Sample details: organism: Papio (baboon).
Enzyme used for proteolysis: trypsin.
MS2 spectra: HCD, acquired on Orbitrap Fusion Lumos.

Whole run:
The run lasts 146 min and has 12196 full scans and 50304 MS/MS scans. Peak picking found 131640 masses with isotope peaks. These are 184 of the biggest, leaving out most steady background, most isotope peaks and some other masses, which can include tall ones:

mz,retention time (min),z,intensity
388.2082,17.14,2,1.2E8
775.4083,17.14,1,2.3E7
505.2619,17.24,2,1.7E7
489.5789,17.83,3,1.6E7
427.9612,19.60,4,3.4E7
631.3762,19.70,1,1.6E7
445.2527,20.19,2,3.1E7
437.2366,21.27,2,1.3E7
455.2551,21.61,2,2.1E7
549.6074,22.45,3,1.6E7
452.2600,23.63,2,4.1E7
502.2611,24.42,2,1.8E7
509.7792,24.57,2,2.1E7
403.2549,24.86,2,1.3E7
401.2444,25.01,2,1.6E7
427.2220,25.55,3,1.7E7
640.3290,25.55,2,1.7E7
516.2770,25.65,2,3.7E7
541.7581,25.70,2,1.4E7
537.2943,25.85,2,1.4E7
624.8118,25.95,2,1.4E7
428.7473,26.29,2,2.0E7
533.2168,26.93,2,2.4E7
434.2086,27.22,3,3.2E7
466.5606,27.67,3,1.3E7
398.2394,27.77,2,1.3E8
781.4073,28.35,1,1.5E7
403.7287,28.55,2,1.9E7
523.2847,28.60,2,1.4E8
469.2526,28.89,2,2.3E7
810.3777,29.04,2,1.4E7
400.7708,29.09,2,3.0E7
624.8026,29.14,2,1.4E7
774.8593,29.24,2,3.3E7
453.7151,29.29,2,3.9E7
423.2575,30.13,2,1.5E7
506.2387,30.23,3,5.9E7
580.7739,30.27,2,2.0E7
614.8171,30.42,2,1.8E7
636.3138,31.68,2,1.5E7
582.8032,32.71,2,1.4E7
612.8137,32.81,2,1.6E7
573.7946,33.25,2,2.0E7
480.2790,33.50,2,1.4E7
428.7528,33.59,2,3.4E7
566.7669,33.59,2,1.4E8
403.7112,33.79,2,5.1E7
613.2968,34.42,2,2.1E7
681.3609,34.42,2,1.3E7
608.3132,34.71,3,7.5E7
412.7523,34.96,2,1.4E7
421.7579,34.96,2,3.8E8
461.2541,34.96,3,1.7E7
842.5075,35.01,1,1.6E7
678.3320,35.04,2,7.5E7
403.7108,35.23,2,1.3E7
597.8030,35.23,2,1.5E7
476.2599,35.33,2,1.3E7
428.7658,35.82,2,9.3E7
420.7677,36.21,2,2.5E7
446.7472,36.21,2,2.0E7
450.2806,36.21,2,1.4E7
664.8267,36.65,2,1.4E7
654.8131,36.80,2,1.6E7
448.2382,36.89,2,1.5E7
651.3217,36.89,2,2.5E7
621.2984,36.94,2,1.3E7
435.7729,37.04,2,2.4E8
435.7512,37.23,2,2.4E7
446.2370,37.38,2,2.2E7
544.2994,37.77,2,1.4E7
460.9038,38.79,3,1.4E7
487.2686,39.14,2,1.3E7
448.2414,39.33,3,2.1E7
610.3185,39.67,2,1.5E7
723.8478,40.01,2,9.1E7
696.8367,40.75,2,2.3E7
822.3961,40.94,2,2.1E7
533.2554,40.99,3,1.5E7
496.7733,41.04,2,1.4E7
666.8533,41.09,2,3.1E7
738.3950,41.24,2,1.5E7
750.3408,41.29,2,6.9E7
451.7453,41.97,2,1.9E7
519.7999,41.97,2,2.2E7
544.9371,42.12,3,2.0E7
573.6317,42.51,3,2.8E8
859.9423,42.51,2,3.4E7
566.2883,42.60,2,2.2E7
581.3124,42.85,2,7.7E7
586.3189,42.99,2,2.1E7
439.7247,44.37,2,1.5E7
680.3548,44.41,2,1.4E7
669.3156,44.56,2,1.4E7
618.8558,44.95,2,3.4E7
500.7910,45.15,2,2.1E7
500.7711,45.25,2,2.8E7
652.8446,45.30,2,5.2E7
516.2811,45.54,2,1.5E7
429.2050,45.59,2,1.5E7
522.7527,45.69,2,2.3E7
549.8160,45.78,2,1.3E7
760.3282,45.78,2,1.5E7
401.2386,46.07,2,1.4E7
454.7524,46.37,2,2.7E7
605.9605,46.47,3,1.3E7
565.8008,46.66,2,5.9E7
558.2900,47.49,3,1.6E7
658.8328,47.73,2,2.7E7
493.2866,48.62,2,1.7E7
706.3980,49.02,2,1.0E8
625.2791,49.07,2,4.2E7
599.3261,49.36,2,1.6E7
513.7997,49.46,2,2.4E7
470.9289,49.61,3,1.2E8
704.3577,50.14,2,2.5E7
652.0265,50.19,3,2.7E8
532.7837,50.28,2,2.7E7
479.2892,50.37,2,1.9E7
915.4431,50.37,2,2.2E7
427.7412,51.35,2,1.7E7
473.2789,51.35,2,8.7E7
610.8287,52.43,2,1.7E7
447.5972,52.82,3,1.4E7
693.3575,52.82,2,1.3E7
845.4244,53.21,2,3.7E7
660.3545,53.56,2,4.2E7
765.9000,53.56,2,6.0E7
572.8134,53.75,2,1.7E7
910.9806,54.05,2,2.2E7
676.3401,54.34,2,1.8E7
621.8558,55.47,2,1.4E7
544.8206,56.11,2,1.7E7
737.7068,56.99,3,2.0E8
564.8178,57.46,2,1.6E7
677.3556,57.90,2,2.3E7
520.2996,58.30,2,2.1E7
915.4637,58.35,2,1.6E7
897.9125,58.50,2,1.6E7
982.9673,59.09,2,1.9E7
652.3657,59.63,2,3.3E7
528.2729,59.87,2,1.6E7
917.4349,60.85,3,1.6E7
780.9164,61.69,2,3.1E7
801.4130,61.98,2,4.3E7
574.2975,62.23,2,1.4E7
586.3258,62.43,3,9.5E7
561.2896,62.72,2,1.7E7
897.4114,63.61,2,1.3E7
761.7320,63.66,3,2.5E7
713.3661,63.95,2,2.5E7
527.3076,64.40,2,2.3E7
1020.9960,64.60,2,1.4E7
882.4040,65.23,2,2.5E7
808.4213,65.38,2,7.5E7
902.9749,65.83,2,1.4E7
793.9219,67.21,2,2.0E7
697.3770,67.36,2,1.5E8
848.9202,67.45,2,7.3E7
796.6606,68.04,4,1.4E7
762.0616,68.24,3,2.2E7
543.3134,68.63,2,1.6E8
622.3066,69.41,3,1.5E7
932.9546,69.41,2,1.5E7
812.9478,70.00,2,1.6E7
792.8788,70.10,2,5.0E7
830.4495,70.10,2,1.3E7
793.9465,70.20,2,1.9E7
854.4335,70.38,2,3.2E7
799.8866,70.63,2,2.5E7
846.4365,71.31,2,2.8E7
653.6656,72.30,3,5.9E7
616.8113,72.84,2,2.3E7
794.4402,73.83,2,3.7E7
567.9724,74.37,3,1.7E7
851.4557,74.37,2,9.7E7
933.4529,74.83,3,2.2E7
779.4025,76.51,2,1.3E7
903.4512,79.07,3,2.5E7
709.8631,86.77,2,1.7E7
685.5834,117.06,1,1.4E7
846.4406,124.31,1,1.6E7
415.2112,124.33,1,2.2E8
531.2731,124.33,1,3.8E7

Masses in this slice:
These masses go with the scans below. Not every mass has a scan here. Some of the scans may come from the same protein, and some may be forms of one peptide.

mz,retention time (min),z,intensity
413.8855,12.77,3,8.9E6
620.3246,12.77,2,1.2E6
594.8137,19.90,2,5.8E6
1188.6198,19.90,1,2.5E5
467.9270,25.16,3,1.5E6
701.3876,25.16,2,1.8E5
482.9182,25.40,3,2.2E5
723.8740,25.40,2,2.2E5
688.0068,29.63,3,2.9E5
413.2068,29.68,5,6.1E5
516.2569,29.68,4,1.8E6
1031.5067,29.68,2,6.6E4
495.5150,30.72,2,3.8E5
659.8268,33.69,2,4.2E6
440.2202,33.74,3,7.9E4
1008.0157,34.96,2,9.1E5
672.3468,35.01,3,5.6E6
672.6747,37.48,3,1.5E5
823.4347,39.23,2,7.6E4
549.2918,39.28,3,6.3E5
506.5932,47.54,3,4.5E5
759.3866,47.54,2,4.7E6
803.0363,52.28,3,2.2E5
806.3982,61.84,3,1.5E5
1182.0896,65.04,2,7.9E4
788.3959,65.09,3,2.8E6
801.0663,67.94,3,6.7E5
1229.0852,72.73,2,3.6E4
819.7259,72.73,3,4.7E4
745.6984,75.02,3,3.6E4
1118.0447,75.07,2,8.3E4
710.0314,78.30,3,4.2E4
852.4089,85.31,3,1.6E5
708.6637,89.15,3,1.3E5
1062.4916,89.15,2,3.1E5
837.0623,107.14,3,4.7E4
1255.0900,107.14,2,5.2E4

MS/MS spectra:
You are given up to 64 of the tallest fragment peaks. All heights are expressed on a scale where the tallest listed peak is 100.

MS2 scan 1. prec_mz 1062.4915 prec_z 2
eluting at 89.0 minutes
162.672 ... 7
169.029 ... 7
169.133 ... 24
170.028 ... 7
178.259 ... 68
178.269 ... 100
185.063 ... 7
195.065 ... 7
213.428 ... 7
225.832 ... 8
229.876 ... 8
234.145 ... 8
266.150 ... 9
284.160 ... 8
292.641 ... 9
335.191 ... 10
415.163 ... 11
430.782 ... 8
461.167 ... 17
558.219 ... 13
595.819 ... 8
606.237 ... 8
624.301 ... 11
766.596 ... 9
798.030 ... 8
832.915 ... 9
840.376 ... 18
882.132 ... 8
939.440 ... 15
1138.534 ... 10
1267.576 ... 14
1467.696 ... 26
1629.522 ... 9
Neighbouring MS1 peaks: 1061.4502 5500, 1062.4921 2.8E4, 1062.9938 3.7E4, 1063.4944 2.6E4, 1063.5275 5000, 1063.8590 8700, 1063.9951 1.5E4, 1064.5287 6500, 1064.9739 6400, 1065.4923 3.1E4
Candidate sequences:
  [Gln->pyro-Glu]-QDSFPVSLEQAVTDSAMTSK (prob. 99%)
Source protein: Microtubule-associated protein (MAP2, A0A8I5NUT6, Papio anubis)
Peak labels: {"234.145": "y2", "266.150": "internal-PVS-H2O", "284.160": "internal-PVS", "335.191": "y3", "461.167": "b4", "558.219": "b5", "624.301": "y6", "840.376": "y8", "939.440": "y9", "1138.534": "y11", "1267.576": "y12", "1467.696": "y14"}

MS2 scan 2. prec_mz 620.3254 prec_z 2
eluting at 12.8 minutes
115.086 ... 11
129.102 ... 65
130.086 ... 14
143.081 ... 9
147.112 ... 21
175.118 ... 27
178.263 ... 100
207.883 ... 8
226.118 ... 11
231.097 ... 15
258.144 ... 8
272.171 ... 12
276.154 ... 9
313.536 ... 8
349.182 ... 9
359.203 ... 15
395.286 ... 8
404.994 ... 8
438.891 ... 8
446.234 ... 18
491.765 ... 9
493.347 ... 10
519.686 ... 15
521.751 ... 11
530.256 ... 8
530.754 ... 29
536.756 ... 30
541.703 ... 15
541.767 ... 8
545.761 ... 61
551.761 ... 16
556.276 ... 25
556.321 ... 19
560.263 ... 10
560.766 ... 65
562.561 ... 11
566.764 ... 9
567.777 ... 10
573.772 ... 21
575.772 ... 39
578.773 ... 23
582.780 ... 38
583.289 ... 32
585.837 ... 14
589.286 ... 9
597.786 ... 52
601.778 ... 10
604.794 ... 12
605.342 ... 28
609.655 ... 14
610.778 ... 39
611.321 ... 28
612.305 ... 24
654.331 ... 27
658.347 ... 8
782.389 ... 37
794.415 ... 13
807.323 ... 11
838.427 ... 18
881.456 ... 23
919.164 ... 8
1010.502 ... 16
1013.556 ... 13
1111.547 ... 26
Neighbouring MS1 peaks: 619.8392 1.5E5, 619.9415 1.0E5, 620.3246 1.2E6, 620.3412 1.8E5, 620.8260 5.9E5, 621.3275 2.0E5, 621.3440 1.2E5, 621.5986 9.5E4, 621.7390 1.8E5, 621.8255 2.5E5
Candidate sequences:
  KTEVQAHSPSR (prob. 99%)
Source protein: Microtubule-associated protein (MAP2, A0A8I5NUT6, Papio anubis)
Peak labels: {"175.118": "y1", "359.203": "y3", "446.234": "y4", "556.276": "y10++", "583.289": "y5", "611.321": "p-H2O++", "654.331": "y6", "782.389": "y7", "794.415": "b7", "1010.502": "y9", "1111.547": "y10"}

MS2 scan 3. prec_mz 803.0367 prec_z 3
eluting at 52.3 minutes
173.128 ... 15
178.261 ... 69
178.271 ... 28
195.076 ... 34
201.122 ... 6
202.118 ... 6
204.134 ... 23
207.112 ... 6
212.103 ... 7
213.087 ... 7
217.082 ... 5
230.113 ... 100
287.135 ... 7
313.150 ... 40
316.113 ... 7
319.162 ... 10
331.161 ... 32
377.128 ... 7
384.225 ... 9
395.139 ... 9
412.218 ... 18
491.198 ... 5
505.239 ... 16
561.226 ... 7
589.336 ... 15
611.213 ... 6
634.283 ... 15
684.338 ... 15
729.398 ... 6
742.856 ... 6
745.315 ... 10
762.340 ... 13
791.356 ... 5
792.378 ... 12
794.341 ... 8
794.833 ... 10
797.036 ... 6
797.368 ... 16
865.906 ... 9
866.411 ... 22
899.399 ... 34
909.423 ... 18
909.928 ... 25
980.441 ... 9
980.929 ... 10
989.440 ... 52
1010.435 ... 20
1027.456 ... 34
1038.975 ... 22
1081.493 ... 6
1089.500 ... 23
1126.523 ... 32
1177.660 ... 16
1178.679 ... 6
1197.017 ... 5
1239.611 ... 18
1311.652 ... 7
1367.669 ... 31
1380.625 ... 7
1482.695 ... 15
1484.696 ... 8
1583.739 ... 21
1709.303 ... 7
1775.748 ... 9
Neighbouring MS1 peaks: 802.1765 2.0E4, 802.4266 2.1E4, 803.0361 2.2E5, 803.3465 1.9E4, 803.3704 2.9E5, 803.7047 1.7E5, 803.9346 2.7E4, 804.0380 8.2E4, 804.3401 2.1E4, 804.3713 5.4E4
Candidate sequences:
  TQTVC[Carbamidomethyl]SFTDGALVQHQEWDGK (prob. 99%)
Source protein: Fatty acid binding protein 5 (FABP5, A0A096NZ55, Papio anubis)
Peak labels: {"173.128": "internal-TV-CO", "201.122": "internal-TV", "202.118": "a2", "204.134": "y2", "212.103": "b2-H2O", "213.087": "b2-NH3", "217.082": "internal-TD", "230.113": "b2", "313.150": "b3-H2O", "319.162": "y3", "331.161": "b3", "377.128": "internal-C[Carbamidomethyl]SF-H2O", "395.139": "internal-C[Carbamidomethyl]SF", "412.218": "b4-H2O", "505.239": "y4", "634.283": "y5", "684.338": "y12++", "745.315": "y6-NH3", "762.340": "y6", "792.378": "y14++", "797.036": "p-H2O+++", "797.368": "p-NH3+++", "865.906": "y15++", "899.399": "y7", "909.423": "y16++", "909.928": "y16++ isotope", "980.441": "y17-H2O++", "980.929": "y17-NH3++", "989.440": "y17++", "1010.435": "y8-NH3", "1027.456": "y8", "1038.975": "y18++", "1089.500": "y19++", "1126.523": "y9", "1239.611": "y10", "1367.669": "y12", "1482.695": "y13", "1583.739": "y14"}

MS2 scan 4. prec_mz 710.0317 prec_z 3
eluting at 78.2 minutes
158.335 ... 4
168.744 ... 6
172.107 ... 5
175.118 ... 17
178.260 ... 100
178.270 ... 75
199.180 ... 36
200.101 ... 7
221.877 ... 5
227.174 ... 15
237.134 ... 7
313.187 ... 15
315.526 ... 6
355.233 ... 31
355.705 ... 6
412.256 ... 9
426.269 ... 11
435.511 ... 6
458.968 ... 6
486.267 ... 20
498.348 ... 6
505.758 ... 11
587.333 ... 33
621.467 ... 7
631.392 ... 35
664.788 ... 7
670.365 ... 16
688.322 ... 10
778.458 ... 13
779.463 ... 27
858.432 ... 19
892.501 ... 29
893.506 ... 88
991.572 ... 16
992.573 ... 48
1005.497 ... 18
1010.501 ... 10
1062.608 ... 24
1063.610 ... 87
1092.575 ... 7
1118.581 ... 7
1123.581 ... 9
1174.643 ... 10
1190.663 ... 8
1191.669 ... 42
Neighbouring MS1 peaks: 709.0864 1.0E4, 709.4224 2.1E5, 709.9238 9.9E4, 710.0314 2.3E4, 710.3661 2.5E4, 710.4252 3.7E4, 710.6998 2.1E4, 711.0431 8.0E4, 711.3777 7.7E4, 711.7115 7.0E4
Candidate sequences:
  HVSLPSFNQLFGLSDPVDR (prob. 90%)
Source protein: Protein phosphatase 1F (PPM1F, A0A096NSA4, Papio anubis)
Peak labels: {"175.118": "y1", "237.134": "b2", "486.267": "y4", "505.758": "b9++", "688.322": "y6", "858.432": "y8", "1005.497": "y9", "1010.501": "b9", "1118.581": "y10", "1123.581": "b10"}
Likely interfering peptide: ILQAVNFPFLVR [z=2] - b2 227.174, b3 355.233, b4 426.269, y5 631.392, y6 778.458, y7 892.501, y8 991.572, y9 1062.608, y10 1190.663

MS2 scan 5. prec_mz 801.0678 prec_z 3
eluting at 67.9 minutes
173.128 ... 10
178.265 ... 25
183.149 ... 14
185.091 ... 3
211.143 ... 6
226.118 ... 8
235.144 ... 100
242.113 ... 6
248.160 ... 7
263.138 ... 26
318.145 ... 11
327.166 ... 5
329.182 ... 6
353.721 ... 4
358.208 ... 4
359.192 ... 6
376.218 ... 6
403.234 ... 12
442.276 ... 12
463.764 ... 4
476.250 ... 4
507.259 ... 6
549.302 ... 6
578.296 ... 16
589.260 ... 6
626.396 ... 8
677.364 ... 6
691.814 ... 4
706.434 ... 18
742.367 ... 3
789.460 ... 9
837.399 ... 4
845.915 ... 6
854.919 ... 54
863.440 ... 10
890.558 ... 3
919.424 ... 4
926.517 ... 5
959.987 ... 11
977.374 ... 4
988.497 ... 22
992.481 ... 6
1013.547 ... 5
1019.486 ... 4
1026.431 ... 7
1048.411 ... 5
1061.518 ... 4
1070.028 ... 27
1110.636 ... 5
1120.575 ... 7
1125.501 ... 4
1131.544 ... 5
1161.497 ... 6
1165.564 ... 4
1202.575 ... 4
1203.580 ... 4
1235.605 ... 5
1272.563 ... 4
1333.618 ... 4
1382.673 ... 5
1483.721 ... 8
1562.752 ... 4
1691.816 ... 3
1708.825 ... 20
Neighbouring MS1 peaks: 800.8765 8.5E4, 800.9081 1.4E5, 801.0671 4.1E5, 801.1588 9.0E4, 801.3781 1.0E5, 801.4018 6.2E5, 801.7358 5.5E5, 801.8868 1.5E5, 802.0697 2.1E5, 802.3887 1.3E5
Candidate sequences:
  YVYGPLPQTFDKEWVAMQTK (prob. 99%)
Source protein: Cytochrome c oxidase subunit 4 isoform 1, mitochondrial (A0A8I5NLI3, Papio anubis)
Peak labels: {"183.149": "internal-PL-CO", "211.143": "internal-PL", "226.118": "internal-PQ", "235.144": "a2", "248.160": "y2", "263.138": "b2", "318.145": "internal-YGP", "327.166": "internal-PQT", "358.208": "y3-H2O", "359.192": "y3-NH3", "376.218": "y3", "507.259": "y4", "578.296": "y5", "589.260": "internal-PQTFD", "677.364": "y6", "742.367": "y12++", "845.915": "y14-H2O++", "854.919": "y14++", "863.440": "y7", "959.987": "y16++", "988.497": "y17++", "992.481": "y8", "1061.518": "y18-NH3++", "1070.028": "y18++", "1120.575": "y9", "1235.605": "y10", "1382.673": "y11", "1483.721": "y12", "1691.816": "y14-NH3", "1708.825": "y14"}

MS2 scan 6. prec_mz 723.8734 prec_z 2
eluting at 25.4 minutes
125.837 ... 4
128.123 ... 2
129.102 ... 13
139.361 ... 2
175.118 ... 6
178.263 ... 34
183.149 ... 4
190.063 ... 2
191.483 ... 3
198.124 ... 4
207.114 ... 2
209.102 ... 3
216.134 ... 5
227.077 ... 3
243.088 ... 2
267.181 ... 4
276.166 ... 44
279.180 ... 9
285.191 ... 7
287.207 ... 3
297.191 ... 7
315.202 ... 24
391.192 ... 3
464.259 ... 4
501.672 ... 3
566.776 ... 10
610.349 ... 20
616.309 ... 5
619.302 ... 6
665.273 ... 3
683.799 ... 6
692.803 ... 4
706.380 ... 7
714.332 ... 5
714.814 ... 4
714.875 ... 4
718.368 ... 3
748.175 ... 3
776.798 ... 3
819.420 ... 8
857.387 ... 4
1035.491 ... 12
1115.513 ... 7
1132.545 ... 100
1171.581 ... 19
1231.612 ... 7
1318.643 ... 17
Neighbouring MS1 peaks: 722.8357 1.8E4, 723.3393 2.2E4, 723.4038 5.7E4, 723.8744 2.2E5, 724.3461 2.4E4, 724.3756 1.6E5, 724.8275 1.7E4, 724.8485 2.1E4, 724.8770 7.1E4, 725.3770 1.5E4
Candidate sequences:
  KSVPSETVVEDTR (prob. 99%)
Source protein: Microtubule-associated protein (MAP2, A0A8I5NUT6, Papio anubis)
Peak labels: {"175.118": "y1", "198.124": "b2-H2O", "216.134": "b2", "276.166": "y2", "287.207": "a3", "297.191": "b3-H2O", "315.202": "b3", "391.192": "y3", "464.259": "b9++", "566.776": "y10++", "616.309": "y11++", "619.302": "y5", "718.368": "y6", "819.420": "y7", "1035.491": "y9", "1115.513": "y10-NH3", "1132.545": "y10", "1171.581": "b11", "1231.612": "y11", "1318.643": "y12"}

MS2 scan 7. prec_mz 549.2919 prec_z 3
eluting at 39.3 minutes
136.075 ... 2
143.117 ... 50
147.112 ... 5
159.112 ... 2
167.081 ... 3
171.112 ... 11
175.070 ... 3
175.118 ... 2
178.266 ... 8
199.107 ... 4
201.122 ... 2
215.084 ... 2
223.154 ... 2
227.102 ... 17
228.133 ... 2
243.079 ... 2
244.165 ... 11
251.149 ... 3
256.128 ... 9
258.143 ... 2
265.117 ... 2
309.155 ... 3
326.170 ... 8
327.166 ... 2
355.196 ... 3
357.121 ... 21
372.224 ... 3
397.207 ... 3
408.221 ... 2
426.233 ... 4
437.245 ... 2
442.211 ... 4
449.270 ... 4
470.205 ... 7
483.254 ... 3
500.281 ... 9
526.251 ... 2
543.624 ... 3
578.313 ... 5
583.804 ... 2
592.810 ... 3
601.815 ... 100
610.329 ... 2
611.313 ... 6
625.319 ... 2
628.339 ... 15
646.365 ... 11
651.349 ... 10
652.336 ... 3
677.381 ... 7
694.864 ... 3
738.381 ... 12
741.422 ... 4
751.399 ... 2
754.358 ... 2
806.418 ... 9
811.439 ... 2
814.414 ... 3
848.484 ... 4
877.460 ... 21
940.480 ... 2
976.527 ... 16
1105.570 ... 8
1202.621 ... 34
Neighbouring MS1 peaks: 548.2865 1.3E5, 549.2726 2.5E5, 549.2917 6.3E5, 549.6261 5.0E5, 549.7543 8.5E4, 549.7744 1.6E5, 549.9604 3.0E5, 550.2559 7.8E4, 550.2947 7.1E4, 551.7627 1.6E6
Candidate sequences:
  GLSSVPEVAEVESSKK (prob. 99%)
Source protein: Microtubule-associated protein (MAP2, A0A8I5NUT6, Papio anubis)
Peak labels: {"143.117": "a2", "147.112": "y1", "171.112": "b2", "175.070": "internal-SS", "199.107": "internal-PE-CO", "201.122": "internal-LS", "227.102": "internal-PE", "258.143": "b3", "326.170": "internal-VPE", "327.166": "b4-H2O", "397.207": "internal-PEVA", "426.233": "b5-H2O", "449.270": "y4", "526.251": "internal-PEVAE", "578.313": "y5", "592.810": "y11-H2O++", "601.815": "y11++", "625.319": "internal-PEVAEV", "651.349": "y12++", "677.381": "y6", "694.864": "y13++", "738.381": "y14++", "751.399": "b8-H2O", "806.418": "y7", "877.460": "y8", "976.527": "y9", "1105.570": "y10", "1202.621": "y11"}

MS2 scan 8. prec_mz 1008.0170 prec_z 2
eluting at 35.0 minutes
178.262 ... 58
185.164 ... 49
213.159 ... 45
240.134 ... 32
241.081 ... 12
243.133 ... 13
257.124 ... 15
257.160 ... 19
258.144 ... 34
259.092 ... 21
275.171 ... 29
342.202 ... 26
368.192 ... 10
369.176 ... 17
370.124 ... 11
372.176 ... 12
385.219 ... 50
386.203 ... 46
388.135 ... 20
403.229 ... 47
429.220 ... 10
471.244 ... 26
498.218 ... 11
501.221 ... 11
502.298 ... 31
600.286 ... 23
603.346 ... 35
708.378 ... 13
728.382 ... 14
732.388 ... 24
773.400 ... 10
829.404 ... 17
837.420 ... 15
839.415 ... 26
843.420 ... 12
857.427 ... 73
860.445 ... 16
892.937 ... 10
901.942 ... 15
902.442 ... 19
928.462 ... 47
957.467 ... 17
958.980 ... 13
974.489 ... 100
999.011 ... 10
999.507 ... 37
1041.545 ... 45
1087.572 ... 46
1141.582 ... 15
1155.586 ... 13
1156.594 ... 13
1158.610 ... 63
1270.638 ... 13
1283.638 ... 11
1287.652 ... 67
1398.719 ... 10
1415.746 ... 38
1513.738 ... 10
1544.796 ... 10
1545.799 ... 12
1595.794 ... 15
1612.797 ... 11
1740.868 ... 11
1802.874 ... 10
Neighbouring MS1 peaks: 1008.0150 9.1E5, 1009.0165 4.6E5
Candidate sequences:
  VLEEEKEAINQETVQQK (prob. 99%)
Source protein: Microtubule-associated protein (MAP2, A0A8I5NUT6, Papio anubis)
Peak labels: {"185.164": "a2", "213.159": "b2", "241.081": "internal-EE-H2O", "243.133": "internal-LE", "257.124": "internal-QQ", "257.160": "y2-H2O", "258.144": "y2-NH3", "259.092": "internal-EE", "275.171": "y2", "342.202": "b3", "370.124": "internal-EEE-H2O", "372.176": "internal-LEE", "385.219": "y3-H2O", "386.203": "y3-NH3", "388.135": "internal-EEE", "403.229": "y3", "471.244": "b4", "501.221": "internal-LEEE", "502.298": "y4", "600.286": "b5", "603.346": "y5", "708.378": "y12++", "728.382": "b6", "732.388": "y6", "837.420": "y14++", "839.415": "b7-H2O", "843.420": "y7-NH3", "857.427": "b7", "860.445": "y7", "892.937": "y15-H2O++", "901.942": "y15++", "902.442": "y15++ isotope", "928.462": "b8", "957.467": "y8-NH3", "974.489": "y8", "999.011": "p-H2O++", "999.507": "p-NH3++", "1041.545": "b9", "1087.572": "y9", "1141.582": "y10-NH3", "1155.586": "b10", "1156.594": "b10 isotope", "1158.610": "y10", "1283.638": "b11", "1287.652": "y11", "1398.719": "y12-NH3", "1415.746": "y12", "1513.738": "b13", "1544.796": "y13", "1545.799": "y13 isotope", "1612.797": "b14", "1740.868": "b15", "1802.874": "y15"}

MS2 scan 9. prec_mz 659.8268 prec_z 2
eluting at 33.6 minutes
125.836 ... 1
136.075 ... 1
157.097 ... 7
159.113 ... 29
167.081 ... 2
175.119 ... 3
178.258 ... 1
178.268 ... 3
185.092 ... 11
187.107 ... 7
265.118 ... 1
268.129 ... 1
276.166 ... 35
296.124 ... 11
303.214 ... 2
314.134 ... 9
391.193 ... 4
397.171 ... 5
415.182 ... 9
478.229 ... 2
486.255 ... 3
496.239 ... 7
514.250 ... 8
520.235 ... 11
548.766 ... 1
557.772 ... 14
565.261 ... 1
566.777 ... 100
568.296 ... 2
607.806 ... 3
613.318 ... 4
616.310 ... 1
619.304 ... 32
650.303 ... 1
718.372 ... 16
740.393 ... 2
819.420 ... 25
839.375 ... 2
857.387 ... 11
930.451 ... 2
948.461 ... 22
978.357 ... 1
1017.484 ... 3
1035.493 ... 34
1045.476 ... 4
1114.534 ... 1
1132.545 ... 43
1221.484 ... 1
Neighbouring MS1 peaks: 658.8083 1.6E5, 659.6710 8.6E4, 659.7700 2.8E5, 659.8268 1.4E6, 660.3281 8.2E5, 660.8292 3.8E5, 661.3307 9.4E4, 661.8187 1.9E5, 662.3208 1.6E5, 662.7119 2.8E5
Compared with scan 6, the neutral mass is about 128.09 Da lighter. Recurring here: scan 6's y3, y5, y6, y7, y9, y10, y10++ and y11++. Shifted by that mass: that scan's b3 to 187.107 (b2 here).
Candidate sequences:
  SVPSETVVEDTR (prob. 99%)
Source protein: Microtubule-associated protein (MAP2, A0A8I5NUT6, Papio anubis)
Peak labels: {"157.097": "internal-PS-CO", "159.113": "a2", "167.081": "internal-PS-H2O", "175.119": "y1", "185.092": "internal-PS", "187.107": "b2", "276.166": "y2", "296.124": "internal-PSE-H2O", "314.134": "internal-PSE", "391.193": "y3", "415.182": "internal-PSET", "514.250": "internal-PSETV", "520.235": "y4", "557.772": "y10-H2O++", "566.777": "y10++", "613.318": "internal-PSETVV", "616.310": "y11++", "619.304": "y5", "718.372": "y6", "819.420": "y7", "930.451": "y8-H2O", "948.461": "y8", "1017.484": "y9-H2O", "1035.493": "y9", "1114.534": "y10-H2O", "1132.545": "y10"}

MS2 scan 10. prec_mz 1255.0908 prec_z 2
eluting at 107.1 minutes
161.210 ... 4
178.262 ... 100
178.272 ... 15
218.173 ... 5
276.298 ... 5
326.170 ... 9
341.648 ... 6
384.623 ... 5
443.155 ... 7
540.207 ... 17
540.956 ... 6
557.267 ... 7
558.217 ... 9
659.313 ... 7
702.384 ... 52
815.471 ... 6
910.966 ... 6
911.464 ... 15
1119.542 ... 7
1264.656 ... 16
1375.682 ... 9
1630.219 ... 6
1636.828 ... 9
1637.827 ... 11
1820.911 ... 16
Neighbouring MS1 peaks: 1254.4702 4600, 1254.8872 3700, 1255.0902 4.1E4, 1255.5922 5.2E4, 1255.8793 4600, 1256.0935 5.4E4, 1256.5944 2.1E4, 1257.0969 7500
Candidate sequences:
  [Gln->pyro-Glu]-QFDSPMPSPFQGGSFTLPLDVMK (prob. 90%)
Source protein: Microtubule-associated protein (MAP2, A0A8I5NUT6, Papio anubis)
Peak labels: {"326.170": "internal-PLD", "443.155": "b4-H2O", "540.207": "b5-H2O", "557.267": "internal-PSPFQ", "558.217": "b5", "702.384": "y6", "815.471": "y7", "910.966": "y17++", "1264.656": "y12", "1375.682": "y13-NH3", "1636.828": "y15", "1637.827": "y15 isotope", "1820.911": "y17"}

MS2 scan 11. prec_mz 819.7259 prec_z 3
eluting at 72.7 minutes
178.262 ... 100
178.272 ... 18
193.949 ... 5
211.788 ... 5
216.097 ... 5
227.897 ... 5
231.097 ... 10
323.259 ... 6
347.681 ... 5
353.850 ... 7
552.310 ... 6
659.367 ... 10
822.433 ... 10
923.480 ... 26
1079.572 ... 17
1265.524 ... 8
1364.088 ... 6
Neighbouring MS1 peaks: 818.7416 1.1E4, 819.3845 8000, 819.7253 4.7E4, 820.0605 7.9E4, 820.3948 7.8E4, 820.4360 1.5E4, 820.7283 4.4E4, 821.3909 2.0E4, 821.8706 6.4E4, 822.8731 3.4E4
Candidate sequences:
  TEEAGDEVETFGLGVTYEQALAK (prob. 90%)
Source protein: Microtubule-associated protein (MAP2, A0A8I5NUT6, Papio anubis)
Peak labels: {"231.097": "b2", "659.367": "y6", "822.433": "y7", "923.480": "y8", "1079.572": "y10", "1265.524": "b12"}

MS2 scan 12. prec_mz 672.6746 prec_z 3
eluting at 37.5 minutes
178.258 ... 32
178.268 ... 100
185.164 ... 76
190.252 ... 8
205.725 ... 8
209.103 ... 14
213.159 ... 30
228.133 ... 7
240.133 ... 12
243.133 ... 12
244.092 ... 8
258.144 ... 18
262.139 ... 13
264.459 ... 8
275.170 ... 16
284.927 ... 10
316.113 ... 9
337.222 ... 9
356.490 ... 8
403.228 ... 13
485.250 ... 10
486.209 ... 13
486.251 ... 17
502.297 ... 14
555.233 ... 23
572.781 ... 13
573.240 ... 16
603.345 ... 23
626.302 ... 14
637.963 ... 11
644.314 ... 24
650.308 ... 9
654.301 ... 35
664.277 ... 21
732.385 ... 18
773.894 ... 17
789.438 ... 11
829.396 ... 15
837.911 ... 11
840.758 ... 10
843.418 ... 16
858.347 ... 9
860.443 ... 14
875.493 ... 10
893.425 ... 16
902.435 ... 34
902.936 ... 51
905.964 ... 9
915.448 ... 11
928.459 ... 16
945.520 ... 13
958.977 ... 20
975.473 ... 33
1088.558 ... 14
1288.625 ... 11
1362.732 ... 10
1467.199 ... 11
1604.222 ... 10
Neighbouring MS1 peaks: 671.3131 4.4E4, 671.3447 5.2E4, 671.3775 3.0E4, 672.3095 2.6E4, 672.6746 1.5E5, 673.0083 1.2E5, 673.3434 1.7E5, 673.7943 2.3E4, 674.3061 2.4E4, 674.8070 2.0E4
Compared with scan 8, this peptide measures about 0.98 Da heavier. Recurring here: that scan's b2, b8, y2, y3, y4, y5, y6 and y7. Moved by the same mass, divided by the ion's charge: that scan's y8 to 975.473, y9 to 1088.558, y11 to 1288.625, y14++ to 837.911, y15++ to 902.435.
Candidate sequences:
  VLEEEKEAIN[Deamidated]QETVQQK (prob. 99%)
Source protein: Microtubule-associated protein (MAP2, A0A8I5NUT6, Papio anubis)
Peak labels: {"185.164": "a2", "213.159": "b2", "258.144": "y2-NH3", "275.170": "y2", "403.228": "y3", "502.297": "y4", "603.345": "y5", "732.385": "y6", "829.396": "y14-NH3++", "837.911": "y14++", "843.418": "y7-NH3", "860.443": "y7", "893.425": "y15-H2O++", "902.435": "y15++", "902.936": "y15++ isotope", "928.459": "b8", "958.977": "y16++", "975.473": "y8", "1088.558": "y9", "1288.625": "y11"}

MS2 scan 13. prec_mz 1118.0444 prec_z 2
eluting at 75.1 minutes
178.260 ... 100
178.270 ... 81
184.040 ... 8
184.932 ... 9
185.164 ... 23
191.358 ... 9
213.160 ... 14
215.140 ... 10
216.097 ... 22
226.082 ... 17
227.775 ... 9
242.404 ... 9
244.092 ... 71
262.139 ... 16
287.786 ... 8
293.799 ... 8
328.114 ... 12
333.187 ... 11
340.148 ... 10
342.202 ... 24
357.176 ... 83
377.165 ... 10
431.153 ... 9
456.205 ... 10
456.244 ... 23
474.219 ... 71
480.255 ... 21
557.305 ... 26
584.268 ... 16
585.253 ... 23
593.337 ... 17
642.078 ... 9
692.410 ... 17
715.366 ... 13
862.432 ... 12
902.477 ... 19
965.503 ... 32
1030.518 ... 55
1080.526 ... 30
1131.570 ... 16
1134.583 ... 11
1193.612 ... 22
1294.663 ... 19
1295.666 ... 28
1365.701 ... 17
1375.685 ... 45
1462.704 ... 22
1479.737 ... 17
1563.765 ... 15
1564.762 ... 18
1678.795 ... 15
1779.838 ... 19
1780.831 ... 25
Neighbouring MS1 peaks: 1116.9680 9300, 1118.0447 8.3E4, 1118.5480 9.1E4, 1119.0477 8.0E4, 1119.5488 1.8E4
Candidate sequences:
  NEIVTDTSPFTPAFLQPDDK (prob. 99%)
Source protein: Microtubule-associated protein (MAP2, A0A8I5NUT6, Papio anubis)
Peak labels: {"185.164": "internal-IV-CO", "213.160": "internal-IV", "216.097": "a2", "226.082": "b2-H2O", "244.092": "b2", "262.139": "y2", "328.114": "internal-PDD", "340.148": "b3-NH3", "342.202": "internal-EIV", "357.176": "b3", "377.165": "y3", "456.205": "y4-H2O", "456.244": "b4", "474.219": "y4", "557.305": "internal-PAFLQ", "584.268": "y5-H2O", "585.253": "y5-NH3", "715.366": "y6", "862.432": "y7", "1030.518": "y9", "1131.570": "y10", "1375.685": "y12", "1563.765": "y14", "1564.762": "y14 isotope", "1678.795": "y15", "1779.838": "y16", "1780.831": "y16 isotope"}

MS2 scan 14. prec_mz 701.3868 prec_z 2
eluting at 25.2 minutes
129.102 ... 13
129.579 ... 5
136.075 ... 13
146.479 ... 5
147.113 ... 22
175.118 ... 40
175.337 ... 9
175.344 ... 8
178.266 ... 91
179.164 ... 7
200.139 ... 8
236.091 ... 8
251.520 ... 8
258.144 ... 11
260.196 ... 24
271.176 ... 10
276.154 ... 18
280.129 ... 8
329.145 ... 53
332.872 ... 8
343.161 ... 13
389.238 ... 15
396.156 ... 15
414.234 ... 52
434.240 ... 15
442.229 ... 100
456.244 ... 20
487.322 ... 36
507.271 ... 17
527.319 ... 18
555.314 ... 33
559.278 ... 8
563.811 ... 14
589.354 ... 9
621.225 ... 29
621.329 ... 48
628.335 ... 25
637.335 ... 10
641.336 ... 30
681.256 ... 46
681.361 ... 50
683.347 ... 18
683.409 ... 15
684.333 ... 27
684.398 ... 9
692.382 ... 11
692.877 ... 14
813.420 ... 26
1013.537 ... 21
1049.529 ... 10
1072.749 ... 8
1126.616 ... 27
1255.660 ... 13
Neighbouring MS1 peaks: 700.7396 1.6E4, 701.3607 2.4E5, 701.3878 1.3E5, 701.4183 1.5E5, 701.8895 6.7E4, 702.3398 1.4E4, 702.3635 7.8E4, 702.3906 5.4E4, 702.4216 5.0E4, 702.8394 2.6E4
Candidate sequences:
  KANDRLDTVIEK (prob. 99%)
Source protein: Microtubule-associated protein (MAP2, A0A8I5NUT6, Papio anubis)
Peak labels: {"129.102": "y1-H2O", "147.113": "y1", "200.139": "b2", "258.144": "y2-H2O", "276.154": "y2", "389.238": "y3", "507.271": "b9++", "563.811": "b10++", "589.354": "y5", "628.335": "b11++", "637.335": "y11++", "681.361": "b6-NH3", "692.382": "p-H2O++", "692.877": "p-NH3++", "813.420": "b7", "1013.537": "b9", "1126.616": "b10", "1255.660": "b11"}

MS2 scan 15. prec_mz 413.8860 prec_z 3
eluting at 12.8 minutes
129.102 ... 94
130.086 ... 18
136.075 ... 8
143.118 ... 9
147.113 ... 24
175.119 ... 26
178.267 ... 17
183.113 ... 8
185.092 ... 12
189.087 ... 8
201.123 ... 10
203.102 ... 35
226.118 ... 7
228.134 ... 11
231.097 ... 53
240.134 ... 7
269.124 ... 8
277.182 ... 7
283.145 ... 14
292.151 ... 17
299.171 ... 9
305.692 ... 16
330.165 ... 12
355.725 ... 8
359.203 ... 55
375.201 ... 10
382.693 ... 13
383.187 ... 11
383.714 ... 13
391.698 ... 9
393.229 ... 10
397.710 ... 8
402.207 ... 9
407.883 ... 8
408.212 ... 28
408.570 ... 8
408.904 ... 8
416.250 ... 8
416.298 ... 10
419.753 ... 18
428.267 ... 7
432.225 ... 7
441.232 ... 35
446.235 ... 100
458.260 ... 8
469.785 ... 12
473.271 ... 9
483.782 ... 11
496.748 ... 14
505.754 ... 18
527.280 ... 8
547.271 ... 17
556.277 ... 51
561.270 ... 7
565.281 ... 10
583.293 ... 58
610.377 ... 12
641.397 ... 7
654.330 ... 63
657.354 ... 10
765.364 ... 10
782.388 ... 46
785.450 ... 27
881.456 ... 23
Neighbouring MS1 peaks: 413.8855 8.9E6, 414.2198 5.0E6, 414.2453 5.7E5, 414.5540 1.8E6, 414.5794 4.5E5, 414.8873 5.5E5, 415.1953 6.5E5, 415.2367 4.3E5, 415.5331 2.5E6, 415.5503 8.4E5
Same neutral mass as scan 2, at another charge and at about the same time. Recurring here: that scan's y1, y3, y4, y5, y6, y7 and y10++.
Candidate sequences:
  KTEVQAHSPSR (prob. 99%)
Source protein: Microtubule-associated protein (MAP2, A0A8I5NUT6, Papio anubis)
Peak labels: {"175.119": "y1", "185.092": "internal-SP", "203.102": "internal-TE-CO", "228.134": "internal-VQ", "231.097": "internal-TE", "283.145": "y5-H2O++", "292.151": "y5++", "299.171": "internal-VQA", "330.165": "internal-TEV", "359.203": "y3", "382.693": "y7-H2O++", "383.187": "y7-NH3++", "391.698": "y7++", "397.710": "b7++", "407.883": "p-H2O+++", "408.212": "p-NH3+++", "432.225": "b8-H2O++", "446.235": "y4", "458.260": "b4", "496.748": "y9-H2O++", "505.754": "y9++", "547.271": "y10-H2O++", "556.277": "y10++", "565.281": "y5-H2O", "583.293": "y5", "654.330": "y6", "657.354": "b6", "765.364": "y7-NH3", "782.388": "y7"}

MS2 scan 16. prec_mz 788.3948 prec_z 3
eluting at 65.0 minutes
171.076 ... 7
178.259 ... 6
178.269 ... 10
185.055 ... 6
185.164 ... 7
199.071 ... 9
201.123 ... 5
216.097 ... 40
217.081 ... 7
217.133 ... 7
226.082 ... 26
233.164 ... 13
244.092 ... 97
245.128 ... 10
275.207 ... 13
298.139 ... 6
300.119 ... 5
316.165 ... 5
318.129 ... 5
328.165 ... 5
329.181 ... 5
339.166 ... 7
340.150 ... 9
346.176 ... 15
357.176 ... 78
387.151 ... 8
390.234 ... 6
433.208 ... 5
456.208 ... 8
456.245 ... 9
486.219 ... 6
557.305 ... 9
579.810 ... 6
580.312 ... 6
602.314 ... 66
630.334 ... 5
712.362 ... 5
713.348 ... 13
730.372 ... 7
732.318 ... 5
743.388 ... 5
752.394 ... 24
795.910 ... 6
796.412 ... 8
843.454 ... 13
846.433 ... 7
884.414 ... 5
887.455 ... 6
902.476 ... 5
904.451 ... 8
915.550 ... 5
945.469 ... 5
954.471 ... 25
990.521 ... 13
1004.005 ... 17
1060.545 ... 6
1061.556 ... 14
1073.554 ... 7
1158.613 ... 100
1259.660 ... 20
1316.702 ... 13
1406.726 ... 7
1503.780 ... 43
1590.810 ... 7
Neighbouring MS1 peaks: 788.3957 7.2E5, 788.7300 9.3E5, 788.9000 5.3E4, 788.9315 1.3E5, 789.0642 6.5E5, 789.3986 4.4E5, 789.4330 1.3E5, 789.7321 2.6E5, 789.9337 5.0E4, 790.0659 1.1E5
Against scan 13, the neutral mass is about 128.09 Da heavier. Shared peaks include scan 13's b2, b3 and b4. Moved by the same mass: that scan's y2 to 390.234 (y3 here), y4 to 602.314 (y5 here), y6 to 843.454 (y7 here), y7 to 990.521 (y8 here), y9 to 1158.613 (y10 here).
Candidate sequences:
  NEIVTDTSPFTPAFLQPDDKK (prob. 99%)
Source protein: Microtubule-associated protein (MAP2, A0A8I5NUT6, Papio anubis)
Peak labels: {"199.071": "internal-TD-H2O", "201.123": "internal-VT", "216.097": "a2", "217.081": "internal-TD", "217.133": "internal-PF-CO", "226.082": "b2-H2O", "244.092": "b2", "245.128": "internal-PF", "275.207": "y2", "300.119": "internal-TDT-H2O", "316.165": "internal-PAF", "318.129": "internal-TDT", "328.165": "internal-PFT-H2O", "329.181": "a3", "339.166": "b3-H2O", "340.150": "b3-NH3", "346.176": "internal-PFT", "357.176": "b3", "390.234": "y3", "433.208": "internal-TSPF", "456.208": "internal-PDDK", "456.245": "b4", "557.305": "internal-PAFLQ", "579.810": "y10++", "580.312": "y10++ isotope", "602.314": "y5", "630.334": "y11++", "712.362": "y6-H2O", "713.348": "y6-NH3", "730.372": "y6", "743.388": "y13-H2O++", "752.394": "y13++", "795.910": "y14++", "796.412": "y14++ isotope", "843.454": "y7", "846.433": "y15++", "945.469": "y17-H2O++", "954.471": "y17++", "990.521": "y8", "1004.005": "y18++", "1060.545": "y19++", "1061.556": "y9", "1158.613": "y10", "1259.660": "y11", "1406.726": "y12", "1503.780": "y13", "1590.810": "y14"}

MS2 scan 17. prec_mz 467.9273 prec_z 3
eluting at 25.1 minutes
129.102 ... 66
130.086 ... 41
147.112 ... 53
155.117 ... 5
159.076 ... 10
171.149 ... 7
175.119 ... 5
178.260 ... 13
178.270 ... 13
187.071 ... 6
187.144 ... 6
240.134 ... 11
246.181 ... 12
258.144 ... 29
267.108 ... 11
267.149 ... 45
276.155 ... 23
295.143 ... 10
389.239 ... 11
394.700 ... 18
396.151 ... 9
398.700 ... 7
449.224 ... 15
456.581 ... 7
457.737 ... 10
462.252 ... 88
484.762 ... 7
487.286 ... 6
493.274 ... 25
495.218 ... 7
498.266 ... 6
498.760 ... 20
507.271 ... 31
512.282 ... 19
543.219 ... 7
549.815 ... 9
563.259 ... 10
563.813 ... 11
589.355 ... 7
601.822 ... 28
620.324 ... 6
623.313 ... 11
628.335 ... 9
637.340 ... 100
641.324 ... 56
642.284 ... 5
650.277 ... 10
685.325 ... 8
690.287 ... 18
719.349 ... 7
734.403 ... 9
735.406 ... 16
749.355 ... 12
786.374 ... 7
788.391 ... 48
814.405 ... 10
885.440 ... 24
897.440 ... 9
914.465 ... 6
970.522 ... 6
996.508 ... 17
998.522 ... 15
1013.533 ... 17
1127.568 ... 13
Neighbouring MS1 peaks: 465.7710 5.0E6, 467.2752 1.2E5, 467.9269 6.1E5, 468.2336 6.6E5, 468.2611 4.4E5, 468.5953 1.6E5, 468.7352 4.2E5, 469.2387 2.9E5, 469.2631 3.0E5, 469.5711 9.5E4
The same neutral mass as scan 14, in a different charge state and at about the same time. Recurring here: that scan's b9++, b10++, b11++, y1, y2, y3, y5 and y11++.
Candidate sequences:
  KANDRLDTVIEK (prob. 99%)
Source protein: Microtubule-associated protein (MAP2, A0A8I5NUT6, Papio anubis)
Peak labels: {"129.102": "y1-H2O", "130.086": "y1-NH3", "147.112": "y1", "258.144": "y2-H2O", "276.155": "y2", "389.239": "y3", "398.700": "b7-NH3++", "449.224": "b8-NH3++", "457.737": "b8++", "462.252": "p-NH3+++", "487.286": "y8++", "498.266": "b9-H2O++", "498.760": "b9-NH3++", "507.271": "b9++", "563.813": "b10++", "589.355": "y5", "601.822": "y10++", "628.335": "b11++", "637.340": "y11++", "897.440": "b8-NH3", "914.465": "b8", "996.508": "b9-NH3", "1013.533": "b9"}

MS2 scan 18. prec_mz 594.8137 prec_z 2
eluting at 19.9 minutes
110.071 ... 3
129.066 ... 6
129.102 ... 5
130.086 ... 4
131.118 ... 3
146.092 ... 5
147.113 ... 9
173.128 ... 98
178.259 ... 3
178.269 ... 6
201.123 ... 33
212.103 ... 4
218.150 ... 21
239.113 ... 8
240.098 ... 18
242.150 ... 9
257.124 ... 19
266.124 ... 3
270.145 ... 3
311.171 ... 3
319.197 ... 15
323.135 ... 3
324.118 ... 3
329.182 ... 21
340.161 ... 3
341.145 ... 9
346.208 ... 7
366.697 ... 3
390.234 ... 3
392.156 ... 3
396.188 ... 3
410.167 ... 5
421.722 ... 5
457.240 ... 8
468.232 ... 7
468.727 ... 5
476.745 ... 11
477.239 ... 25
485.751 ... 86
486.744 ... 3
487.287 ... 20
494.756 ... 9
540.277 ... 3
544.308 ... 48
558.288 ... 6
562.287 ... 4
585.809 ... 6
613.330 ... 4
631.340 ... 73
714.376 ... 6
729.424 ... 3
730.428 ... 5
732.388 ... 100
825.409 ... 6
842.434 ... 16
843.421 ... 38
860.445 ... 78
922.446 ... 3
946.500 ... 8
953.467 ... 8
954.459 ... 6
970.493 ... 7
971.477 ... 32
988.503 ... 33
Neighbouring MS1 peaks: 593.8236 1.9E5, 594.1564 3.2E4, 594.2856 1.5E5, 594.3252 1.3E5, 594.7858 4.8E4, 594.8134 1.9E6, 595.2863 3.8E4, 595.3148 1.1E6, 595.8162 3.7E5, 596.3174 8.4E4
Candidate sequences:
  SLQQTSGPATAK (prob. 99%)
Source protein: Microtubule-associated protein (MAP2, A0A8I5NUT6, Papio anubis)
Peak labels: {"129.102": "y1-H2O", "130.086": "y1-NH3", "147.113": "y1", "173.128": "a2", "201.123": "b2", "218.150": "y2", "242.150": "internal-LQ", "257.124": "internal-QQ", "270.145": "internal-PAT", "311.171": "b3-H2O", "319.197": "y3", "329.182": "b3", "366.697": "y8++", "390.234": "y4", "421.722": "y9-H2O++", "457.240": "b4", "485.751": "y10-H2O++", "487.287": "y5", "494.756": "y10++", "540.277": "b5-H2O", "544.308": "y6", "558.288": "b5", "585.809": "p-H2O++", "613.330": "y7-H2O", "631.340": "y7", "714.376": "y8-H2O", "732.388": "y8", "842.434": "y9-H2O", "843.421": "y9-NH3", "860.445": "y9", "953.467": "b10-H2O", "954.459": "b10-NH3", "970.493": "y10-H2O", "971.477": "b10", "988.503": "y10"}

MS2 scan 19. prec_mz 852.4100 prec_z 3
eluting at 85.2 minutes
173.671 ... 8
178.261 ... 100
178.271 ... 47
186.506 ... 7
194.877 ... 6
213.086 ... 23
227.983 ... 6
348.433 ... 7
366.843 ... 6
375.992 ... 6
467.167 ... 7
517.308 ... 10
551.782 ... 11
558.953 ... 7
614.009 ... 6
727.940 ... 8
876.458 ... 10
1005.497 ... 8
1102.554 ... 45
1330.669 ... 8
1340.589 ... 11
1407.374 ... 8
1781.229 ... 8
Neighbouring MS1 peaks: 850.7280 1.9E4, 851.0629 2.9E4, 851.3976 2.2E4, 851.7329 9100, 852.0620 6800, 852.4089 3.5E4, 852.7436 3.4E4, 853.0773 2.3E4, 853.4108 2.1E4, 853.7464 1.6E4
Candidate sequences:
  DFYKN[Deamidated]GTVMAPDLPEMLDLAGTR (prob. 90%)
Source protein: Microtubule-associated protein (MAP2, A0A8I5NUT6, Papio anubis)
Peak labels: {"517.308": "y5", "551.782": "y10++", "876.458": "y8", "1005.497": "y9", "1102.554": "y10", "1330.669": "y12", "1340.589": "b12"}

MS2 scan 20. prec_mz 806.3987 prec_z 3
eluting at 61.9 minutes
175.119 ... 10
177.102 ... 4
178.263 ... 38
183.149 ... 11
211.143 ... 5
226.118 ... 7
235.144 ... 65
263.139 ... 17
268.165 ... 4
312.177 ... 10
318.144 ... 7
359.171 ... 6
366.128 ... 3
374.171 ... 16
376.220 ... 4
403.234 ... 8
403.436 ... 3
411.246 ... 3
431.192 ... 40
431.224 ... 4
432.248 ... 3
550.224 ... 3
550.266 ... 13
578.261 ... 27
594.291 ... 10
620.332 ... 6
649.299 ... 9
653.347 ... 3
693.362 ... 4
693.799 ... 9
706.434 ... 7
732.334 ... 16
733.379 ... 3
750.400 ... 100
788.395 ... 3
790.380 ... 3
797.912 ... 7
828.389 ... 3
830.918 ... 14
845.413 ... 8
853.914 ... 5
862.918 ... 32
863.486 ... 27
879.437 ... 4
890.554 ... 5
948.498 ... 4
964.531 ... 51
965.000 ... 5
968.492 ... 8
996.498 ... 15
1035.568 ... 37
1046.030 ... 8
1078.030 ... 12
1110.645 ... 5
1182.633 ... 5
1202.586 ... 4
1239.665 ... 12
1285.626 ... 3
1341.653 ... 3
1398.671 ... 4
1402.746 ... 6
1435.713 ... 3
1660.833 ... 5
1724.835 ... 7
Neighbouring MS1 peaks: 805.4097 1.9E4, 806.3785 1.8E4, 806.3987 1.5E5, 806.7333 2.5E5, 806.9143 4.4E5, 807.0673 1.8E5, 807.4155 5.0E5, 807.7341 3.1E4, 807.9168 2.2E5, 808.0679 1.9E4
Compared with scan 5, the neutral mass is about 15.99 Da heavier. Shared peaks include scan 5's b2 and y3. Shifted by that mass, divided by the ion's charge: that scan's y5 to 594.291, y7 to 879.437, y11 to 1398.671, y17++ to 996.498, y18++ to 1078.030.
Candidate sequences:
  YVYGPLPQTFDKEWVAM[Oxidation]QTK (prob. 90%)
Source protein: Cytochrome c oxidase subunit 4 isoform 1, mitochondrial (A0A8I5NLI3, Papio anubis)
Peak labels: {"235.144": "a2", "263.139": "b2", "268.165": "internal-GPL", "318.144": "internal-YGP", "376.220": "y3", "594.291": "y5", "693.362": "b6", "853.914": "b14-H2O++", "862.918": "b14++", "879.437": "y7", "996.498": "y17++", "1046.030": "y18-CH4SO++", "1078.030": "y18++", "1398.671": "y11", "1435.713": "y12-CH4SO", "1660.833": "y14-CH4SO", "1724.835": "b14"}

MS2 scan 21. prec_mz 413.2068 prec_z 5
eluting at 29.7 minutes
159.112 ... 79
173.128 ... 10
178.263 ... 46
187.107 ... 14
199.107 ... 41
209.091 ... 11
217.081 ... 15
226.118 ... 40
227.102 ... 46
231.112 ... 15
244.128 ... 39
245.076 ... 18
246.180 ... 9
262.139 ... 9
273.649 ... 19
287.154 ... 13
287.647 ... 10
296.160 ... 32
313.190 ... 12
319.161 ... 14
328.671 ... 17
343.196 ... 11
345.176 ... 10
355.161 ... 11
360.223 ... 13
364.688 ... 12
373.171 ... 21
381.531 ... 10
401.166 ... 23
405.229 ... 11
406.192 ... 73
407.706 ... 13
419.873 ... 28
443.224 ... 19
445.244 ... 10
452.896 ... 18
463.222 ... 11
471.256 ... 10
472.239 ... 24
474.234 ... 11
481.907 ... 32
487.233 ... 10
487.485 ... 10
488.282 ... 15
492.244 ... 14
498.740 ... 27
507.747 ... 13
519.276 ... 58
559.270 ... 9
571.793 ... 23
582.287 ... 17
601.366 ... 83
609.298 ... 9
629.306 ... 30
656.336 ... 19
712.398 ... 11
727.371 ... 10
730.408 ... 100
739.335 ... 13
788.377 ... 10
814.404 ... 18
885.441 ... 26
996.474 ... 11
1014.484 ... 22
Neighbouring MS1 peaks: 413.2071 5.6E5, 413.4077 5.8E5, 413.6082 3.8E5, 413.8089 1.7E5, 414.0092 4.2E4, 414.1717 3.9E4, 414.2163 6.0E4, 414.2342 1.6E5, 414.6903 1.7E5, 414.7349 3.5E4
Candidate sequences:
  VKDEFSVDKEASAHISGDK (prob. 99%)
Source protein: Microtubule-associated protein (MAP2, A0A8I5NUT6, Papio anubis)
Peak labels: {"244.128": "y2-H2O", "262.139": "y2", "319.161": "y3", "328.671": "y6++", "343.196": "b3", "355.161": "internal-KDE-H2O", "373.171": "internal-KDE", "381.531": "y11+++", "406.192": "y4", "407.706": "y8++", "419.873": "y12+++", "443.224": "y9++", "452.896": "y13+++", "472.239": "b4", "481.907": "y14+++", "498.740": "y10-H2O++", "507.747": "y10++", "519.276": "y5", "571.793": "y11++", "629.306": "y12++", "656.336": "y6", "727.371": "y7", "788.377": "b7-NH3", "814.404": "y8", "885.441": "y9", "996.474": "y10-H2O", "1014.484": "y10"}

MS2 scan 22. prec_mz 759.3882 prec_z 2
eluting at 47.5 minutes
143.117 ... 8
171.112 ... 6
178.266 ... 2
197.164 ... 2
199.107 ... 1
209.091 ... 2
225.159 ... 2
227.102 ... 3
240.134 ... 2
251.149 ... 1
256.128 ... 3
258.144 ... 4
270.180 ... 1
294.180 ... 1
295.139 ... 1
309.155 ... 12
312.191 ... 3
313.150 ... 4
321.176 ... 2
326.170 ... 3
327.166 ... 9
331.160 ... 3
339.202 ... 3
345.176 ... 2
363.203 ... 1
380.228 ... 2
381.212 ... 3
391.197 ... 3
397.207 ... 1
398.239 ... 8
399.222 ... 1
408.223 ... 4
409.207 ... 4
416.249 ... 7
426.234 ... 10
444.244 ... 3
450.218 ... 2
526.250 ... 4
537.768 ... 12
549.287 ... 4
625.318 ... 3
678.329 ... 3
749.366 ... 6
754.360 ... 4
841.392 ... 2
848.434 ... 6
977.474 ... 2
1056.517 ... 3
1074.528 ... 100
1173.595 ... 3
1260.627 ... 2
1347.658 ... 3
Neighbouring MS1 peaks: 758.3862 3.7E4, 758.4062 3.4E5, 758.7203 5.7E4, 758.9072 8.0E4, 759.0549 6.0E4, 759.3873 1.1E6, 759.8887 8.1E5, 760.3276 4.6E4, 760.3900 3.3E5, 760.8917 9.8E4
Relative to scan 7, this peptide measures about 128.09 Da lighter. The peaks in common include scan 7's b2 and b3. Shifted by that mass: scan 7's y4 to 321.176 (y3 here), y5 to 450.218 (y4 here), y6 to 549.287 (y5 here), y7 to 678.329 (y6 here), y8 to 749.366 (y7 here).
Candidate sequences:
  GLSSVPEVAEVESSK (prob. 99%)
Source protein: Microtubule-associated protein (MAP2, A0A8I5NUT6, Papio anubis)
Peak labels: {"143.117": "a2", "171.112": "b2", "199.107": "internal-PE-CO", "209.091": "internal-PE-H2O", "227.102": "internal-PE", "240.134": "b3-H2O", "258.144": "b3", "321.176": "y3", "326.170": "internal-VPE", "327.166": "b4-H2O", "345.176": "b4", "397.207": "internal-PEVA", "399.222": "internal-VAEV", "416.249": "a5", "426.234": "b5-H2O", "444.244": "b5", "450.218": "y4", "526.250": "internal-PEVAE", "537.768": "y10++", "549.287": "y5", "625.318": "internal-PEVAEV", "678.329": "y6", "749.366": "y7", "848.434": "y8", "977.474": "y9", "1056.517": "y10-H2O", "1074.528": "y10", "1173.595": "y11", "1260.627": "y12", "1347.658": "y13"}

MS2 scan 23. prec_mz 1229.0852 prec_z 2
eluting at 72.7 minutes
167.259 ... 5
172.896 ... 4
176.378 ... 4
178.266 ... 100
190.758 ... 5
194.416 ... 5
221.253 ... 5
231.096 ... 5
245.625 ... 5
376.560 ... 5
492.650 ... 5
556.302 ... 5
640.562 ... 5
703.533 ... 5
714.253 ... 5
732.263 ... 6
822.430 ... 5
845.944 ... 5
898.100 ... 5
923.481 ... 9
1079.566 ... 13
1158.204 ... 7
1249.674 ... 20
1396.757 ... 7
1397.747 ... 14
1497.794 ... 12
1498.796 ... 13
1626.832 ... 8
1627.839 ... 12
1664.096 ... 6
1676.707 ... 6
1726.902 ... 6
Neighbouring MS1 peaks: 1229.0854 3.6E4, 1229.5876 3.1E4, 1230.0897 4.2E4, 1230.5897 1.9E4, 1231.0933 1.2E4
The same neutral mass as scan 11, in a different charge state and at about the same time. Recurring here: that scan's b2, y7, y8 and y10.
Candidate sequences:
  TEEAGDEVETFGLGVTYEQALAK (prob. 90%)
Source protein: Microtubule-associated protein (MAP2, A0A8I5NUT6, Papio anubis)
Peak labels: {"231.096": "b2", "714.253": "b7-H2O", "732.263": "b7", "822.430": "y7", "923.481": "y8", "1079.566": "y10", "1249.674": "y12", "1396.757": "y13", "1497.794": "y14", "1498.796": "y14 isotope", "1626.832": "y15", "1627.839": "y15 isotope"}

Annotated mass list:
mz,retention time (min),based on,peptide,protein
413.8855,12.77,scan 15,KTEVQAHSPSR,MAP2
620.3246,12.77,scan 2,KTEVQAHSPSR,MAP2
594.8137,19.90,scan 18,SLQQTSGPATAK,MAP2
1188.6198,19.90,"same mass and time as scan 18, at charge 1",SLQQTSGPATAK,MAP2
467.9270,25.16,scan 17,KANDRLDTVIEK,MAP2
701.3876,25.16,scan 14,KANDRLDTVIEK,MAP2
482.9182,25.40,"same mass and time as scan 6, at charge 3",KSVPSETVVEDTR,MAP2
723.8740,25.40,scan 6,KSVPSETVVEDTR,MAP2
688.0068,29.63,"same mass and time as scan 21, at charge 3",VKDEFSVDKEASAHISGDK,MAP2
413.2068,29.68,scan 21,VKDEFSVDKEASAHISGDK,MAP2
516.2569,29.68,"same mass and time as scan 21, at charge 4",VKDEFSVDKEASAHISGDK,MAP2
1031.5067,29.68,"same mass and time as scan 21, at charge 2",VKDEFSVDKEASAHISGDK,MAP2
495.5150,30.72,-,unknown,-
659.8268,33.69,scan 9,SVPSETVVEDTR,MAP2
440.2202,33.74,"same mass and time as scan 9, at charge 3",SVPSETVVEDTR,MAP2
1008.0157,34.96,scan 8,VLEEEKEAINQETVQQK,MAP2
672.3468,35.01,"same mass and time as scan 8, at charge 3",VLEEEKEAINQETVQQK,MAP2
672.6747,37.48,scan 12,VLEEEKEAIN[Deamidated]QETVQQK,MAP2
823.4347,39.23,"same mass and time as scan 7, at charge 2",GLSSVPEVAEVESSKK,MAP2
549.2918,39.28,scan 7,GLSSVPEVAEVESSKK,MAP2
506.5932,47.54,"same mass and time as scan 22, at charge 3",GLSSVPEVAEVESSK,MAP2
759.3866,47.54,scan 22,GLSSVPEVAEVESSK,MAP2
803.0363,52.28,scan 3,TQTVC[Carbamidomethyl]SFTDGALVQHQEWDGK,FABP5
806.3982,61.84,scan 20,YVYGPLPQTFDKEWVAM[Oxidation]QTK,"Cytochrome c oxidase subunit 4 isoform 1, mitochondrial (A0A8I5NLI3)"
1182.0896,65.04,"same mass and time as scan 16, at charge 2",NEIVTDTSPFTPAFLQPDDKK,MAP2
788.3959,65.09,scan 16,NEIVTDTSPFTPAFLQPDDKK,MAP2
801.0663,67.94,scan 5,YVYGPLPQTFDKEWVAMQTK,"Cytochrome c oxidase subunit 4 isoform 1, mitochondrial (A0A8I5NLI3)"
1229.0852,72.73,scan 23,TEEAGDEVETFGLGVTYEQALAK,MAP2
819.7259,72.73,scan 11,TEEAGDEVETFGLGVTYEQALAK,MAP2
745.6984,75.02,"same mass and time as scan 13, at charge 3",NEIVTDTSPFTPAFLQPDDK,MAP2
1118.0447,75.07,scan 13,NEIVTDTSPFTPAFLQPDDK,MAP2
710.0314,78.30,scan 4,HVSLPSFNQLFGLSDPVDR,PPM1F
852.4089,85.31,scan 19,DFYKN[Deamidated]GTVMAPDLPEMLDLAGTR,MAP2
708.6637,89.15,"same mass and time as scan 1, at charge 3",[Gln->pyro-Glu]-QDSFPVSLEQAVTDSAMTSK,MAP2
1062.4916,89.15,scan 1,[Gln->pyro-Glu]-QDSFPVSLEQAVTDSAMTSK,MAP2
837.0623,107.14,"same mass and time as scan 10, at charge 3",[Gln->pyro-Glu]-QFDSPMPSPFQGGSFTLPLDVMK,MAP2
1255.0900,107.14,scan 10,[Gln->pyro-Glu]-QFDSPMPSPFQGGSFTLPLDVMK,MAP2

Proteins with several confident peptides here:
- Scans 1, 2, 6, 7, 8, 9, 10, 11, 12, 13, 14, 15, 16, 17, 18, 19, 21, 22 and 23: 15 peptides of Microtubule-associated protein (MAP2, A0A8I5NUT6, Papio anubis). These scans cover residues 390-445, 489-505, 578-597, 876-898, 914-926, 1007-1025, 1037-1048, 1062-1084, 1100-1115 and 1555-1565 of its 1994 residues.